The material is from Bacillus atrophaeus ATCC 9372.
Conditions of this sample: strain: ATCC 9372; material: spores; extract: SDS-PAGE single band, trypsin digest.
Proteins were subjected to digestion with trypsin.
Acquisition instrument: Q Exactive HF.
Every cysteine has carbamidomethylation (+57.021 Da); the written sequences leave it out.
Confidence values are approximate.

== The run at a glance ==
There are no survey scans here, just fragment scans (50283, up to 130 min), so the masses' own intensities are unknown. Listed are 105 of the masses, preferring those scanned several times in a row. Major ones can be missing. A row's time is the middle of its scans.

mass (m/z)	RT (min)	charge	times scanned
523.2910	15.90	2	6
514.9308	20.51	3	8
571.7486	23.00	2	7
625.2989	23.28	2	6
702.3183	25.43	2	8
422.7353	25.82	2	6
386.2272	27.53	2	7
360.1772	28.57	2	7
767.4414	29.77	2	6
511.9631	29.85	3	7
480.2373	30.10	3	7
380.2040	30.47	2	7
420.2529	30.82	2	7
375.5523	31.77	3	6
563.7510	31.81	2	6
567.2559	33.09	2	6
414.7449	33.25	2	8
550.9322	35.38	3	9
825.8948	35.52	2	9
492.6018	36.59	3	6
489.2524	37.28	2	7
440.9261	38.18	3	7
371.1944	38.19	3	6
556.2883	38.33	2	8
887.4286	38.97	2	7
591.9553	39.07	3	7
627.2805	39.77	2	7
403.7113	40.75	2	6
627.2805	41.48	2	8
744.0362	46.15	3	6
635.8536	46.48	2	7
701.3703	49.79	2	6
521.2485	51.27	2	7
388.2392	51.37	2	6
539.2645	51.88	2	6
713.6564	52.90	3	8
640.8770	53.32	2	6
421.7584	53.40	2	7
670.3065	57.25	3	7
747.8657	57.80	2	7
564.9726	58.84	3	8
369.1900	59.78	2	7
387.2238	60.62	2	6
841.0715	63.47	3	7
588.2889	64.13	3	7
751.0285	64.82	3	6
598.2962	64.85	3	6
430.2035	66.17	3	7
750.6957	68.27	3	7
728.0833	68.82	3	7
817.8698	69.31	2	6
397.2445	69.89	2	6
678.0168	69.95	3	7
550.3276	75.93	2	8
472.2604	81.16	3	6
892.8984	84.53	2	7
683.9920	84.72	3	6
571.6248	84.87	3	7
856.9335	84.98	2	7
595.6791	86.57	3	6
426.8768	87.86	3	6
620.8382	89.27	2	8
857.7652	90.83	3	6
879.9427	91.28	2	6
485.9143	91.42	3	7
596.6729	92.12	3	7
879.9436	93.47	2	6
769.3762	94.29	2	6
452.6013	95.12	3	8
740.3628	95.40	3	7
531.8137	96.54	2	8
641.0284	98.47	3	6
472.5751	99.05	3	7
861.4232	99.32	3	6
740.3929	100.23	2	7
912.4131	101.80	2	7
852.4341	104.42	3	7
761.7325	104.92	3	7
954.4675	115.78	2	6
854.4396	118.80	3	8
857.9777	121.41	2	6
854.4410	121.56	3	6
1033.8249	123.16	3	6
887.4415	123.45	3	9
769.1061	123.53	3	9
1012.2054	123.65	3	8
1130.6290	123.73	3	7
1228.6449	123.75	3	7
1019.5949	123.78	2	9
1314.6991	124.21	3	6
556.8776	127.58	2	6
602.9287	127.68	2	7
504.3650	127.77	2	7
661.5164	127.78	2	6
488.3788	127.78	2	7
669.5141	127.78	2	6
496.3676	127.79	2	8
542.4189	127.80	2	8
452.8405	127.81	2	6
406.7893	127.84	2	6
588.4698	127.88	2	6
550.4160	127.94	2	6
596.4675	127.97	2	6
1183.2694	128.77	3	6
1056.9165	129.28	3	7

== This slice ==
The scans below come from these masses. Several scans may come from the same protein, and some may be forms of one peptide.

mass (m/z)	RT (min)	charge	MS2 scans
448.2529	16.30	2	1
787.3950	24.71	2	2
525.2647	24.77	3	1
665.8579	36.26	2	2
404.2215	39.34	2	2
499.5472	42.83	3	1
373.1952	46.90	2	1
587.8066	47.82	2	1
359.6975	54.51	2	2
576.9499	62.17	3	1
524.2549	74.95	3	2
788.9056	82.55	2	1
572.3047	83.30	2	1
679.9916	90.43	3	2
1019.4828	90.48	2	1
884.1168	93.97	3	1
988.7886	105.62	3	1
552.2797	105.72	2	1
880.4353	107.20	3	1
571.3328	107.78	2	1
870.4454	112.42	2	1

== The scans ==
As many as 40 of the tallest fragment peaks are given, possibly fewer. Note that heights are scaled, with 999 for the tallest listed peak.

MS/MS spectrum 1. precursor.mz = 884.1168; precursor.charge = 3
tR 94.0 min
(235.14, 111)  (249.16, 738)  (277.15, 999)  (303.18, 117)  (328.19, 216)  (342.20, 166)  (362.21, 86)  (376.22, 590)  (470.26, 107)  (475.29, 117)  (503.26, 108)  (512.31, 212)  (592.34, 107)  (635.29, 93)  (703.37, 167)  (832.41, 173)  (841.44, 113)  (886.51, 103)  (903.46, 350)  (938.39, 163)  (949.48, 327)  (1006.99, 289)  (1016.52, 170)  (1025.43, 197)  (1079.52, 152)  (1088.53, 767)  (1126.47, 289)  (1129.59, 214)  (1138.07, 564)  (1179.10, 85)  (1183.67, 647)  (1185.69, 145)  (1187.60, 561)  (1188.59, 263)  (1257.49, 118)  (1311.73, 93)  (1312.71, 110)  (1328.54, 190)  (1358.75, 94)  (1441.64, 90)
Top hit: IYVVYDSEGEHTKLLAESIAEGAR (very high, 99%)
Protein: Oxidoreductase associated to oxygen stress (BATR1942_02110, A0ABN3Z628)
Fragment assignments: 249.16 = a2; 277.15 = b2; 303.18 = y3; 362.21 = int. YVV; 376.22 = b3; 475.29 = b4; 503.26 = y5; 703.37 = y7; 832.41 = y8; 841.44 = y16^2; 903.46 = y9; 949.48 = y18^2; 1006.99 = y19^2; 1016.52 = y10; 1079.52 = y20-H2O^2; 1088.53 = y20^2; 1138.07 = y21^2; 1179.10 = y22-NH3^2; 1187.60 = y22^2; 1358.75 = y13
Likely interfering peptide: DVILAMTSSTDSQMNR (2+), giving 328.19 = b3; 512.31 = b5; 635.29 = y5; 938.39 = y8; 1025.43 = y9; 1126.47 = y10; 1441.64 = y13

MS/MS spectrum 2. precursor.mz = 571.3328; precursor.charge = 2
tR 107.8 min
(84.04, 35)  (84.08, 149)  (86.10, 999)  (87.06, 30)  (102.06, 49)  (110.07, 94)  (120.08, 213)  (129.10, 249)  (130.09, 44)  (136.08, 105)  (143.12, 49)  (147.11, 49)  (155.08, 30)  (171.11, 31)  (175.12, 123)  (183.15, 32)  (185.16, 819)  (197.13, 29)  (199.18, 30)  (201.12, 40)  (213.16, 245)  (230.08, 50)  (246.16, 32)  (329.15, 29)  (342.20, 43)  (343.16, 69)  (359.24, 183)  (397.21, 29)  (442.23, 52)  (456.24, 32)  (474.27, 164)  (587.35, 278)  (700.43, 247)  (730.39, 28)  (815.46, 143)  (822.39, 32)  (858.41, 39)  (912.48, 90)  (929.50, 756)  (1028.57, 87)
Top hit: LVNDLLDLAR (very high, 99%)
Protein: histidine kinase (BATR1942_09435, A0ABM5LY18)
Fragment assignments: 86.10 = imm(L/I); 87.06 = imm(N); 175.12 = y1; 185.16 = a2; 213.16 = b2; 230.08 = int. ND; 246.16 = y2; 329.15 = int. VND; 342.20 = y6-NH3^2; 343.16 = int. NDL; 359.24 = y3; 442.23 = b4; 456.24 = int. NDLL; 474.27 = y4; 587.35 = y5; 700.43 = y6; 815.46 = y7; 912.48 = y8-NH3; 929.50 = y8; 1028.57 = y9

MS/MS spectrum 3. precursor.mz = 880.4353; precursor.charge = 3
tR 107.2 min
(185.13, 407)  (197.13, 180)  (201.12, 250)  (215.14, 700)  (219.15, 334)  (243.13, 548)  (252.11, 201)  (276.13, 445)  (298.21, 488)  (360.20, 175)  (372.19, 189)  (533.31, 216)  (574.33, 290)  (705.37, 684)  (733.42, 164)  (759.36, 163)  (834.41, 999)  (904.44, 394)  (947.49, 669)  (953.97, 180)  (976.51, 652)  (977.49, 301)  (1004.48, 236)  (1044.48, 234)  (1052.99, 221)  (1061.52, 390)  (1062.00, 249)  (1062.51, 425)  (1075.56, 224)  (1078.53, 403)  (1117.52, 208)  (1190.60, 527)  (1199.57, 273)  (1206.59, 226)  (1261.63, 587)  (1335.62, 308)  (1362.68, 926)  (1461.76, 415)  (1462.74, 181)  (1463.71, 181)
Top hit: ELFQNTVNTEKEQMIEMTLQGR (very high, 99%)
Protein: histidine kinase (BATR1942_09435, A0ABM5LY18)
Fragment assignments: 201.12 = int. TV; 215.14 = a2; 243.13 = b2; 276.13 = int. FQ; 360.20 = y3; 372.19 = b3-H2O; 574.33 = y5; 705.37 = y6; 834.41 = y7; 904.44 = y15^2; 947.49 = y8; 953.97 = y16^2; 1004.48 = y17^2; 1052.99 = y18-NH3^2; 1061.52 = y18^2; 1078.53 = y9; 1206.59 = y10; 1335.62 = y11; 1463.71 = y12

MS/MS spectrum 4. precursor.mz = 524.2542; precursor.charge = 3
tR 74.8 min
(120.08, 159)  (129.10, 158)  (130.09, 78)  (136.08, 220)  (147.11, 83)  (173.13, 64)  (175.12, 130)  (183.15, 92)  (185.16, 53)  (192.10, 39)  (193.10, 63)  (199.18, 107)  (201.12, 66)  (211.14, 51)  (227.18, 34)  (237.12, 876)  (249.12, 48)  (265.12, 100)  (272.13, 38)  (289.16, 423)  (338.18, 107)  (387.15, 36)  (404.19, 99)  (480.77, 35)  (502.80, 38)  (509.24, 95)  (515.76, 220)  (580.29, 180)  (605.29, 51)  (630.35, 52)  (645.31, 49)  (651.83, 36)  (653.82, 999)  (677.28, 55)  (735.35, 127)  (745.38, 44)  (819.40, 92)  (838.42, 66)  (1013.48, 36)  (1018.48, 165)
Top hit: TYFEERDLIDGGR (very high, 99%)
Protein: Hydrolase (BATR1942_03200, A0ABM5LUK3)
Fragment assignments: 120.08 = imm(F); 136.08 = imm(Y); 175.12 = y1; 199.18 = int. LI-CO; 227.18 = int. LI; 237.12 = a2; 265.12 = b2; 272.13 = y3-NH3; 289.16 = y3; 404.19 = y4; 515.76 = y9^2; 580.29 = y10^2; 630.35 = y6; 645.31 = y11-NH3^2; 653.82 = y11^2; 735.35 = y12^2; 745.38 = y7

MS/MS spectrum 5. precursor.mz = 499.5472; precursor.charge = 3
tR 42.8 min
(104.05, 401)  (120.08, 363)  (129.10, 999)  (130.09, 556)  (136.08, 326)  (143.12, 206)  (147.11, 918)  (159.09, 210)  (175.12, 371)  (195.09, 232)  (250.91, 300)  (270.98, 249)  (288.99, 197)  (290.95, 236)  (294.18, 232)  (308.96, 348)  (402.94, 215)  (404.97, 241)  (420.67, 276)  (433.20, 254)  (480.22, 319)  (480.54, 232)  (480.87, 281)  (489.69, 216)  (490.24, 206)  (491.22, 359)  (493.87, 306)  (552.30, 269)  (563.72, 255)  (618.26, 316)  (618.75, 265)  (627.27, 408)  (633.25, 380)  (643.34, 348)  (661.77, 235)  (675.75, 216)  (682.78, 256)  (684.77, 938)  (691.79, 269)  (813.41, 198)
Top hit: none found

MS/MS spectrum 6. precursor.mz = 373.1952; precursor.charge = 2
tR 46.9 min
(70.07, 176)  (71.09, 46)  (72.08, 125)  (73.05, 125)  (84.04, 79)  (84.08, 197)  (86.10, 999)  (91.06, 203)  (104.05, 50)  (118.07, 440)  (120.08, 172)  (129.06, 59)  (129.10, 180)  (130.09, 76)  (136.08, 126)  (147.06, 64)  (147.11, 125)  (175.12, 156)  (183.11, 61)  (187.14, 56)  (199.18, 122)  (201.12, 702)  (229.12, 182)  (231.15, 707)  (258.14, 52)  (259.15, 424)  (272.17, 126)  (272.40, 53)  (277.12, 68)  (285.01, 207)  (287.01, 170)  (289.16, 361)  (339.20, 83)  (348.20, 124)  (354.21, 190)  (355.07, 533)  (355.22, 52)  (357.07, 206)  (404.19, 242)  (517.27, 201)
Against scan 4, the neutral mass is about 825.36 Da lighter. The peaks in common include scan 4's y1, y3 and y4.
Top hit: DLIDGGR (high, 95%)
Protein: Hydrolase (BATR1942_03200, A0ABM5LUK3)
Fragment assignments: 86.10 = imm(L/I); 175.12 = y1; 201.12 = a2; 229.12 = b2; 289.16 = y3; 404.19 = y4; 517.27 = y5

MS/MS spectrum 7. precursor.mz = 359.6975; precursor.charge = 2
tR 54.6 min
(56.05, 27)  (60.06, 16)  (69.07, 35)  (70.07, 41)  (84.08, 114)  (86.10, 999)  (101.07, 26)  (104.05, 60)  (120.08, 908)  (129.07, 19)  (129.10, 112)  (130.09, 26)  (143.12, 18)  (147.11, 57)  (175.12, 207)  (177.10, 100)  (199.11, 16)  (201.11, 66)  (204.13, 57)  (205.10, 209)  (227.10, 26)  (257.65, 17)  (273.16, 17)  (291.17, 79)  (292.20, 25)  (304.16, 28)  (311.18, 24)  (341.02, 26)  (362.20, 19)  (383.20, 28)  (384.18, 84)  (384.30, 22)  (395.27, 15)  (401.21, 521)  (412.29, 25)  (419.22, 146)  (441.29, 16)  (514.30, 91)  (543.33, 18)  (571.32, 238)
Top hit: unassigned

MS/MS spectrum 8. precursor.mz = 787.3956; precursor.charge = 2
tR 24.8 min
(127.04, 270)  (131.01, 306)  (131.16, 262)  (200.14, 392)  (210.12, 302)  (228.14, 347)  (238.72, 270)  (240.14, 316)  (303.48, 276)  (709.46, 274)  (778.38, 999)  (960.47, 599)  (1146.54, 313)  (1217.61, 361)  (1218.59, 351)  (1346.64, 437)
Top hit: QVEASVANNEADKAK (low, 60%); or anything else (low, 40%)
Protein: Small ribosomal subunit protein bS20 (rpsT, A0ABN3ZB09), if the peptide is right
Fragment assignments: 200.14 = a2; 210.12 = b2-H2O; 228.14 = b2; 778.38 = precursor-H2O^2; 960.47 = y9; 1217.61 = y12; 1346.64 = y13

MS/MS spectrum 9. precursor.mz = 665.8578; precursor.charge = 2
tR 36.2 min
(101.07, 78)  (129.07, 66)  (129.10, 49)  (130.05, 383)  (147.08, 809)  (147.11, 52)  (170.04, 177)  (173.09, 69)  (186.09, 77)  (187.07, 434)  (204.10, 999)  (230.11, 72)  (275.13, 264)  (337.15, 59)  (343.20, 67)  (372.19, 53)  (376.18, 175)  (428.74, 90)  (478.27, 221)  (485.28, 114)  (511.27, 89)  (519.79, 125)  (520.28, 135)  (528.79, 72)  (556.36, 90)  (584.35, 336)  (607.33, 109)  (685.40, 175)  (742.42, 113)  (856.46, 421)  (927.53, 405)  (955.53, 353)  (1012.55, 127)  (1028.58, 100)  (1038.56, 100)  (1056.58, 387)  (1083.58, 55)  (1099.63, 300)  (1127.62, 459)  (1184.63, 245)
Top hit: RVTQVTGNVTAGQ (very high, 99%)
Protein: Oxidoreductase associated to oxygen stress (BATR1942_02110, A0ABN3Z628)
Fragment assignments: 101.07 = imm(Q); 129.07 = y1-H2O; 130.05 = y1-NH3; 147.08 = y1; 173.09 = int. TA; 186.09 = y2-H2O; 187.07 = y2-NH3; 204.10 = y2; 230.11 = int. TQ; 275.13 = y3; 343.20 = b6^2; 372.19 = int. VTGN; 376.18 = y4; 428.74 = b8^2; 478.27 = b9^2; 485.28 = b4; 519.79 = b10-H2O^2; 520.28 = b10-NH3^2; 528.79 = b10^2; 556.36 = a5; 584.35 = b5; 685.40 = b6; 742.42 = b7; 856.46 = b8; 927.53 = a9; 955.53 = b9; 1028.58 = a10; 1038.56 = b10-H2O; 1056.58 = b10; 1099.63 = a11; 1127.62 = b11; 1184.63 = b12

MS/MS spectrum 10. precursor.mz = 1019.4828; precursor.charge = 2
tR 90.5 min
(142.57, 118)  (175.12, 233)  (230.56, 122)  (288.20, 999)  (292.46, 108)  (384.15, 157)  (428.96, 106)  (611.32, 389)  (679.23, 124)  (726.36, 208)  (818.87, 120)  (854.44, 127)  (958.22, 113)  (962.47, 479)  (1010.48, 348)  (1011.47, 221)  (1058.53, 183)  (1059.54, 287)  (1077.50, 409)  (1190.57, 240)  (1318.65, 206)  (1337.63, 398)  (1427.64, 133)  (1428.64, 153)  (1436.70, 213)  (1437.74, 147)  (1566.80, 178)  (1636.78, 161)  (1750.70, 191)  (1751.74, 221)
Top hit: ENSAAEVFIDHVDHADIR (very high, 99%)
Protein: Oxidoreductase associated to oxygen stress (BATR1942_02110, A0ABN3Z628)
Fragment assignments: 175.12 = y1; 288.20 = y2; 384.15 = b4-H2O; 611.32 = y5; 726.36 = y6; 854.44 = y15^2; 962.47 = y8; 1010.48 = precursor-H2O^2; 1077.50 = y9; 1190.57 = y10; 1337.63 = y11; 1427.64 = b13; 1428.64 = b13 isotope; 1636.78 = y14

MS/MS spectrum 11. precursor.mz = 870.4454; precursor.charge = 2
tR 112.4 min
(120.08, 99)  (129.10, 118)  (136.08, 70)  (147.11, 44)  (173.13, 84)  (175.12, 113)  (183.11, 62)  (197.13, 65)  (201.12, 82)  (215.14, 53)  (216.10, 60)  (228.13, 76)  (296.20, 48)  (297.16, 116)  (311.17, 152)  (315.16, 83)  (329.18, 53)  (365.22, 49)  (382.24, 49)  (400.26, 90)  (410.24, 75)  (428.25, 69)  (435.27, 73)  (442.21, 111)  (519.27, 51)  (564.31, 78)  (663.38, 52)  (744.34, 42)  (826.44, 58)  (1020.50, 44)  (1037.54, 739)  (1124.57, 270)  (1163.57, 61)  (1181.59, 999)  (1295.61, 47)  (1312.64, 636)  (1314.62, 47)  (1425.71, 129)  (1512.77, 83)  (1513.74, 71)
Top hit: AGVSLMGSPNYVELFR (very high, 99%)
Protein: Hydrolase (BATR1942_03200, A0ABM5LUK3)
Fragment assignments: 120.08 = imm(F); 136.08 = imm(Y); 173.13 = int. SL-CO; 175.12 = y1; 183.11 = int. SL-H2O; 201.12 = int. SL; 228.13 = b3; 297.16 = b4-H2O; 315.16 = b4; 400.26 = a5; 410.24 = b5-H2O; 428.25 = b5; 435.27 = y3; 519.27 = y8^2; 564.31 = y4; 663.38 = y5; 826.44 = y6; 1037.54 = y8; 1124.57 = y9; 1163.57 = y10-H2O; 1181.59 = y10; 1295.61 = y11-NH3; 1312.64 = y11; 1425.71 = y12

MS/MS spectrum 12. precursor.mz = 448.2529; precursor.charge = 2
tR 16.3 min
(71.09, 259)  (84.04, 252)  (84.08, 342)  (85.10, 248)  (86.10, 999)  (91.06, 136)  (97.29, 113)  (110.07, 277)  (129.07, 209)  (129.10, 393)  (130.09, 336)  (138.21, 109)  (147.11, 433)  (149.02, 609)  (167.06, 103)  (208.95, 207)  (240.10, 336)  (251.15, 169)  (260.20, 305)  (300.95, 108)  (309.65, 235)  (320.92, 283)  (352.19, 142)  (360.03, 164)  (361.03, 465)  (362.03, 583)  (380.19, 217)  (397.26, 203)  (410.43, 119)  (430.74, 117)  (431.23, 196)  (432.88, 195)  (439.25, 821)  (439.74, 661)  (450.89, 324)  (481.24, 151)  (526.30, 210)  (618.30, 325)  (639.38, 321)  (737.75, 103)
Top hit: QQIEHIK (very high, 99%)
Protein: Hydrolase (BATR1942_03200, A0ABM5LUK3)
Fragment assignments: 84.04 = imm(E-H2O); 84.08 = imm(K-NH3); 86.10 = imm(L/I); 110.07 = imm(H); 129.10 = y1-H2O; 130.09 = y1-NH3; 147.11 = y1; 240.10 = b2-NH3; 251.15 = int. HI; 260.20 = y2; 309.65 = b5-H2O^2; 352.19 = b3-H2O; 380.19 = int. IEH; 397.26 = y3; 439.25 = precursor-H2O^2; 439.74 = precursor-NH3^2; 481.24 = b4-H2O; 526.30 = y4; 618.30 = b5-H2O; 639.38 = y5

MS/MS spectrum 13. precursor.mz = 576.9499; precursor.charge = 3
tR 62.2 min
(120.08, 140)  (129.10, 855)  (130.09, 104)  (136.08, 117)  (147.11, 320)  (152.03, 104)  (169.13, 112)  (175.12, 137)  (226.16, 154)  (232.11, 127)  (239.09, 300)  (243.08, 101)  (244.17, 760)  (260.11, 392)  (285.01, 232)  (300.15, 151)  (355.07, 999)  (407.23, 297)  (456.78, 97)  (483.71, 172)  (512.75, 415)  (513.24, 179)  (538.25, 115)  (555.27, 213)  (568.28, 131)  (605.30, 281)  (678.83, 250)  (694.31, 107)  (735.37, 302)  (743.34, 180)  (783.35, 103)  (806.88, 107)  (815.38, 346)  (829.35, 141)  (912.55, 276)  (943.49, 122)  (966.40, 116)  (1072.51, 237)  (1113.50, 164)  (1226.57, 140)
Top hit: VCLFHEDLDRAEPK (very high, 99%)
Protein: YxeI (BATR1942_17775, A0ABM5M2Y2)
Fragment assignments: 120.08 = imm(F); 129.10 = y1-H2O; 130.09 = y1-NH3; 147.11 = y1; 226.16 = y2-H2O; 232.11 = a2; 244.17 = y2; 260.11 = b2; 605.30 = y10^2; 678.83 = b11^2; 735.37 = y12^2; 743.34 = b12^2; 783.35 = b13-NH3^2; 806.88 = y13-NH3^2; 815.38 = y13^2; 943.49 = y8

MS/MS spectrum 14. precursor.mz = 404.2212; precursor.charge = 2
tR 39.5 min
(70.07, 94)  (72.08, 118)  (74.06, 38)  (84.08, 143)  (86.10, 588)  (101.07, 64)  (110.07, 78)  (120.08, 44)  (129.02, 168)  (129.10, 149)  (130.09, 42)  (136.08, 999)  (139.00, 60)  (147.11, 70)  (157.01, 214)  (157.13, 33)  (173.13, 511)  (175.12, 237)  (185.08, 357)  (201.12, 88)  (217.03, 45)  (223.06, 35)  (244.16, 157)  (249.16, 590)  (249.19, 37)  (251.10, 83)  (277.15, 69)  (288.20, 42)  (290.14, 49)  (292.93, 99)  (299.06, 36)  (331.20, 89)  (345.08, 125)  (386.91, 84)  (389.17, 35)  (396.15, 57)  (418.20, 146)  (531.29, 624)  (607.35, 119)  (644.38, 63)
Top hit: YLADGIR (high, 90%)
Protein: DNA wielding protein mobile element region (BATR1942_00015, A0ABN3Z7C0)
Fragment assignments: 86.10 = imm(L/I); 136.08 = imm(Y); 175.12 = y1; 249.16 = a2; 277.15 = b2; 288.20 = y2; 531.29 = y5; 644.38 = y6

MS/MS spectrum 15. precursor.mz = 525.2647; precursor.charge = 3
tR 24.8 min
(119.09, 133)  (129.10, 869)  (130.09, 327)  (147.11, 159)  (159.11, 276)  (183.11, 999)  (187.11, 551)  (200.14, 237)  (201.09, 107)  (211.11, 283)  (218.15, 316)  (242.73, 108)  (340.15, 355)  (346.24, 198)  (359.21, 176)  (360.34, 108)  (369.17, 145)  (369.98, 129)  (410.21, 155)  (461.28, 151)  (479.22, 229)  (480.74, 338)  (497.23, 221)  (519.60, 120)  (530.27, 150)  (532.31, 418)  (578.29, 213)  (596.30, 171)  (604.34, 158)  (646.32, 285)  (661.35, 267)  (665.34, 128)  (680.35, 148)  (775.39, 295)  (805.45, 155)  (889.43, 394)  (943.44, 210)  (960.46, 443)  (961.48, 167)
Top hit: QVEASVANNEADKAK (very high, 99%)
Protein: Small ribosomal subunit protein bS20 (rpsT, A0ABN3ZB09)
Fragment assignments: 129.10 = y1-H2O; 130.09 = y1-NH3; 147.11 = y1; 159.11 = int. SV-CO; 187.11 = int. SV; 200.14 = a2; 201.09 = int. EA; 211.11 = b2-NH3; 218.15 = y2; 340.15 = b3-NH3; 346.24 = y3; 410.21 = b4-H2O; 461.28 = y4; 480.74 = y9^2; 497.23 = b5-H2O; 519.60 = precursor-NH3^3; 530.27 = y10^2; 532.31 = y5; 596.30 = b6-H2O; 661.35 = y6; 775.39 = y7; 889.43 = y8; 943.44 = y9-NH3; 960.46 = y9

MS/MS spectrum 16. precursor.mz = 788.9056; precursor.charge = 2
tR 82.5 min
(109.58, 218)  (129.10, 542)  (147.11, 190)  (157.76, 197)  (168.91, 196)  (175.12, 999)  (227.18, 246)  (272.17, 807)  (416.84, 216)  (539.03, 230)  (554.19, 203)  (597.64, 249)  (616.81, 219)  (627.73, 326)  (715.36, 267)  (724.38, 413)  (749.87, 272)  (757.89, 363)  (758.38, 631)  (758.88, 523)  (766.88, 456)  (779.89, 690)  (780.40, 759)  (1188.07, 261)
Top hit: none found

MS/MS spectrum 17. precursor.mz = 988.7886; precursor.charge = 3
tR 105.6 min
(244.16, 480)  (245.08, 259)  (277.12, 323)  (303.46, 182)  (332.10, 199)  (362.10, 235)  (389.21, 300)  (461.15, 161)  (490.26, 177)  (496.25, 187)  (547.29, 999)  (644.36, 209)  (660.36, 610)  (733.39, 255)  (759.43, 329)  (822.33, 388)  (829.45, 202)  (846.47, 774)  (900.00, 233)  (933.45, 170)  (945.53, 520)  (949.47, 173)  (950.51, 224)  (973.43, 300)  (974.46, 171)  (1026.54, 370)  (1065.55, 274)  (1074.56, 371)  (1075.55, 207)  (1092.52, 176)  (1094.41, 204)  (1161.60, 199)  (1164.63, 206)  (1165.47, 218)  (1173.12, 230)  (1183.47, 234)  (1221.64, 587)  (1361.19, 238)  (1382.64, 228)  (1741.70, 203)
Top hit: no confident match

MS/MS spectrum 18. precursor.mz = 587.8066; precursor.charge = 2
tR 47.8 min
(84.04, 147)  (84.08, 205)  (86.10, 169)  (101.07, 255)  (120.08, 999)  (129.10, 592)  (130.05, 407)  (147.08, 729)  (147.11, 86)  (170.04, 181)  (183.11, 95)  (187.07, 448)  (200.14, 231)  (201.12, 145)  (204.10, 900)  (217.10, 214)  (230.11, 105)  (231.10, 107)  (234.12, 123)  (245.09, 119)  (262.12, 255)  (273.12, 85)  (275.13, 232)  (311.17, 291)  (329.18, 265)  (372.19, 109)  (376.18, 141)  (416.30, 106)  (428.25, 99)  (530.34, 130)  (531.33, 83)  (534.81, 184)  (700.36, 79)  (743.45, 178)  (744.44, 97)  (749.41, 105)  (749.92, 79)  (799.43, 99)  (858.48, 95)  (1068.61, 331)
Against scan 9, the neutral mass is about 156.10 Da lighter. Recurring here: that scan's y1, y2, y3 and y4. Moved by the same mass: scan 9's b4 to 329.18 (b3 here), b5 to 428.25 (b4 here), b8 to 700.36 (b7 here), b9 to 799.43 (b8 here).
Top hit: VTQVTGNVTAGQ (very high, 99%)
Protein: Oxidoreductase associated to oxygen stress (BATR1942_02110, A0ABN3Z628)
Fragment assignments: 84.04 = imm(Q-NH3); 101.07 = imm(Q); 130.05 = y1-NH3; 147.08 = y1; 183.11 = b2-H2O; 187.07 = y2-NH3; 201.12 = b2; 204.10 = y2; 230.11 = int. TQ; 273.12 = int. TGN; 275.13 = y3; 311.17 = b3-H2O; 329.18 = b3; 372.19 = int. VTGN; 376.18 = y4; 428.25 = b4; 700.36 = b7; 799.43 = b8

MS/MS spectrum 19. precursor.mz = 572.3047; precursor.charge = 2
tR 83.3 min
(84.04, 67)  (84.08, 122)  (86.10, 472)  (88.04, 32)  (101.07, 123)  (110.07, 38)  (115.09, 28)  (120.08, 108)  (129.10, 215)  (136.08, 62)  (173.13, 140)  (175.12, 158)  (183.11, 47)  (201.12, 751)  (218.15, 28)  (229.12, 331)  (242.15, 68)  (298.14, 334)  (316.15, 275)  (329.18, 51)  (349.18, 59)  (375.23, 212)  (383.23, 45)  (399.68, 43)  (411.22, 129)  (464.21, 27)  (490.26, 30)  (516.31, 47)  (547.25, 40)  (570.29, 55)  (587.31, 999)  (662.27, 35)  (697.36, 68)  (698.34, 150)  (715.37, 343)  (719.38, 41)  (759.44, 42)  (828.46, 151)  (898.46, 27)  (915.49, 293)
Top hit: DLSLQPDSLR (very high, 99%)
Protein: Hydrolase (BATR1942_03200, A0ABM5LUK3)
Fragment assignments: 84.04 = imm(Q-NH3); 86.10 = imm(L/I); 88.04 = a1; 101.07 = imm(Q); 175.12 = y1; 201.12 = a2; 229.12 = b2; 242.15 = int. LQ; 298.14 = b3-H2O; 316.15 = b3; 329.18 = int. SLQ; 349.18 = y6-H2O^2; 375.23 = y3; 411.22 = b4-H2O; 490.26 = y4; 570.29 = y5-NH3; 587.31 = y5; 697.36 = y6-H2O; 698.34 = y6-NH3; 715.37 = y6; 828.46 = y7; 898.46 = y8-NH3; 915.49 = y8

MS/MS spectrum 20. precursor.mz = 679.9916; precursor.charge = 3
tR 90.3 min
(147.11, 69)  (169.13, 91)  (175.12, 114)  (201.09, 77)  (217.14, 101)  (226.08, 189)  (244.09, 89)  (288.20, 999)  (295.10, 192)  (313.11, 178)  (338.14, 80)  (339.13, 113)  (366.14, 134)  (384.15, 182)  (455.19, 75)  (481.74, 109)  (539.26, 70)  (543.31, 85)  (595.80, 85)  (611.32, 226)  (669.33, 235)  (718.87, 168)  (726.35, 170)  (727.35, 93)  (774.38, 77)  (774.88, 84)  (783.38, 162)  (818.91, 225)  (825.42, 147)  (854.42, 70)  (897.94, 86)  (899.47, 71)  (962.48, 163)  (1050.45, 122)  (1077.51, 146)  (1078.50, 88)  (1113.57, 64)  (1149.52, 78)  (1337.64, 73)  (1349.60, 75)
Same neutral mass as scan 10, at another charge and at about the same time. Shared peaks include scan 10's y1, y2, y5, y6, y8, y9, y11 and y15^2.
Top hit: ENSAAEVFIDHVDHADIR (very high, 99%)
Protein: Oxidoreductase associated to oxygen stress (BATR1942_02110, A0ABN3Z628)
Fragment assignments: 175.12 = y1; 201.09 = int. AE; 226.08 = b2-H2O; 244.09 = b2; 288.20 = y2; 313.11 = b3-H2O; 384.15 = b4-H2O; 455.19 = b5-H2O; 481.74 = y8^2; 539.26 = y9^2; 595.80 = y10^2; 611.32 = y5; 669.33 = y11^2; 718.87 = y12^2; 726.35 = y6; 774.38 = y13-H2O^2; 774.88 = y13-NH3^2; 783.38 = y13^2; 818.91 = y14^2; 825.42 = y7; 854.42 = y15^2; 897.94 = y16^2; 962.48 = y8; 1077.51 = y9; 1337.64 = y11

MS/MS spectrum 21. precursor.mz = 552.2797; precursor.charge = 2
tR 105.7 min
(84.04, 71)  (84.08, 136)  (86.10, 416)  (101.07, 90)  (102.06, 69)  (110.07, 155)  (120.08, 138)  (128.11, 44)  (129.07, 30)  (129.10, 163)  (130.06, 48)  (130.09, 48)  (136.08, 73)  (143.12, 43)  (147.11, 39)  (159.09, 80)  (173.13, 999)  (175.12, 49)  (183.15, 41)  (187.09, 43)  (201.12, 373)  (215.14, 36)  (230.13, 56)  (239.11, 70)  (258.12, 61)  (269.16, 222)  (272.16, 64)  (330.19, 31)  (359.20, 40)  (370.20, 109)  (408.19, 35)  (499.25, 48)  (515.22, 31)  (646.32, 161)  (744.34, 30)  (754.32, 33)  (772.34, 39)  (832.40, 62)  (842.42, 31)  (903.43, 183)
Top hit: TVAWFETHL (very high, 99%)
Protein: Hydrolase (BATR1942_03200, A0ABM5LUK3)
Fragment assignments: 84.04 = imm(E-H2O); 86.10 = imm(L/I); 102.06 = imm(E); 110.07 = imm(H); 120.08 = imm(F); 159.09 = imm(W); 173.13 = a2; 201.12 = b2; 230.13 = int. AW-CO; 239.11 = int. TH; 258.12 = int. AW; 269.16 = y2; 272.16 = b3; 370.20 = y3; 499.25 = y4; 515.22 = int. FETH; 646.32 = y5; 832.40 = y6; 903.43 = y7

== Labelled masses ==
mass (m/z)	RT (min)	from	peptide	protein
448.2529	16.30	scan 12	QQIEHIK	Hydrolase (A0ABM5LUK3)
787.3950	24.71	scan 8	QVEASVANNEADKAK (uncertain)	rpsT, if the peptide is right
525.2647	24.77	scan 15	QVEASVANNEADKAK	rpsT
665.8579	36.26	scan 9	RVTQVTGNVTAGQ	Oxidoreductase associated to oxygen stress (A0ABN3Z628)
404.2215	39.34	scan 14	YLADGIR	DNA wielding protein mobile element region (A0ABN3Z7C0)
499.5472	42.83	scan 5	unknown	-
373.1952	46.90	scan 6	DLIDGGR	Hydrolase (A0ABM5LUK3)
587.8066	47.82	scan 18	VTQVTGNVTAGQ	Oxidoreductase associated to oxygen stress (A0ABN3Z628)
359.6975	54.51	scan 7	unknown	-
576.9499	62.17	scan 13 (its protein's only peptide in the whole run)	VCLFHEDLDRAEPK	YxeI (A0ABM5M2Y2) (rests on one peptide)
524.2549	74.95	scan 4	TYFEERDLIDGGR	Hydrolase (A0ABM5LUK3)
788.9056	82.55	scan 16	unknown	-
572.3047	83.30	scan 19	DLSLQPDSLR	Hydrolase (A0ABM5LUK3)
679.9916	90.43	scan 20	ENSAAEVFIDHVDHADIR	Oxidoreductase associated to oxygen stress (A0ABN3Z628)
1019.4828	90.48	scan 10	ENSAAEVFIDHVDHADIR	Oxidoreductase associated to oxygen stress (A0ABN3Z628)
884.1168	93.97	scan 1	IYVVYDSEGEHTKLLAESIAEGAR	Oxidoreductase associated to oxygen stress (A0ABN3Z628)
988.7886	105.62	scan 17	unknown	-
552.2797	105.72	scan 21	TVAWFETHL	Hydrolase (A0ABM5LUK3)
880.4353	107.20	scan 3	ELFQNTVNTEKEQMIEMTLQGR	histidine kinase (A0ABM5LY18)
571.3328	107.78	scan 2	LVNDLLDLAR	histidine kinase (A0ABM5LY18)
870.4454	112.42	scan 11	AGVSLMGSPNYVELFR	Hydrolase (A0ABM5LUK3)

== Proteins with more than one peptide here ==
- Scans 1, 9, 10, 18 and 20: 4 peptides of Oxidoreductase associated to oxygen stress (BATR1942_02110, A0ABN3Z628). These scans cover residues 3-44 and 164-176 of its 176 residues.
- Scans 2 and 3: 2 peptides of histidine kinase (BATR1942_09435, A0ABM5LY18). These scans cover residues 309-330 and 418-427 of its 595 residues.
- Scans 4, 6, 11, 12, 19 and 21: 6 peptides of Hydrolase (BATR1942_03200, A0ABM5LUK3). These scans cover residues 97-109, 134-156, 180-189 and 247-255 of its 255 residues.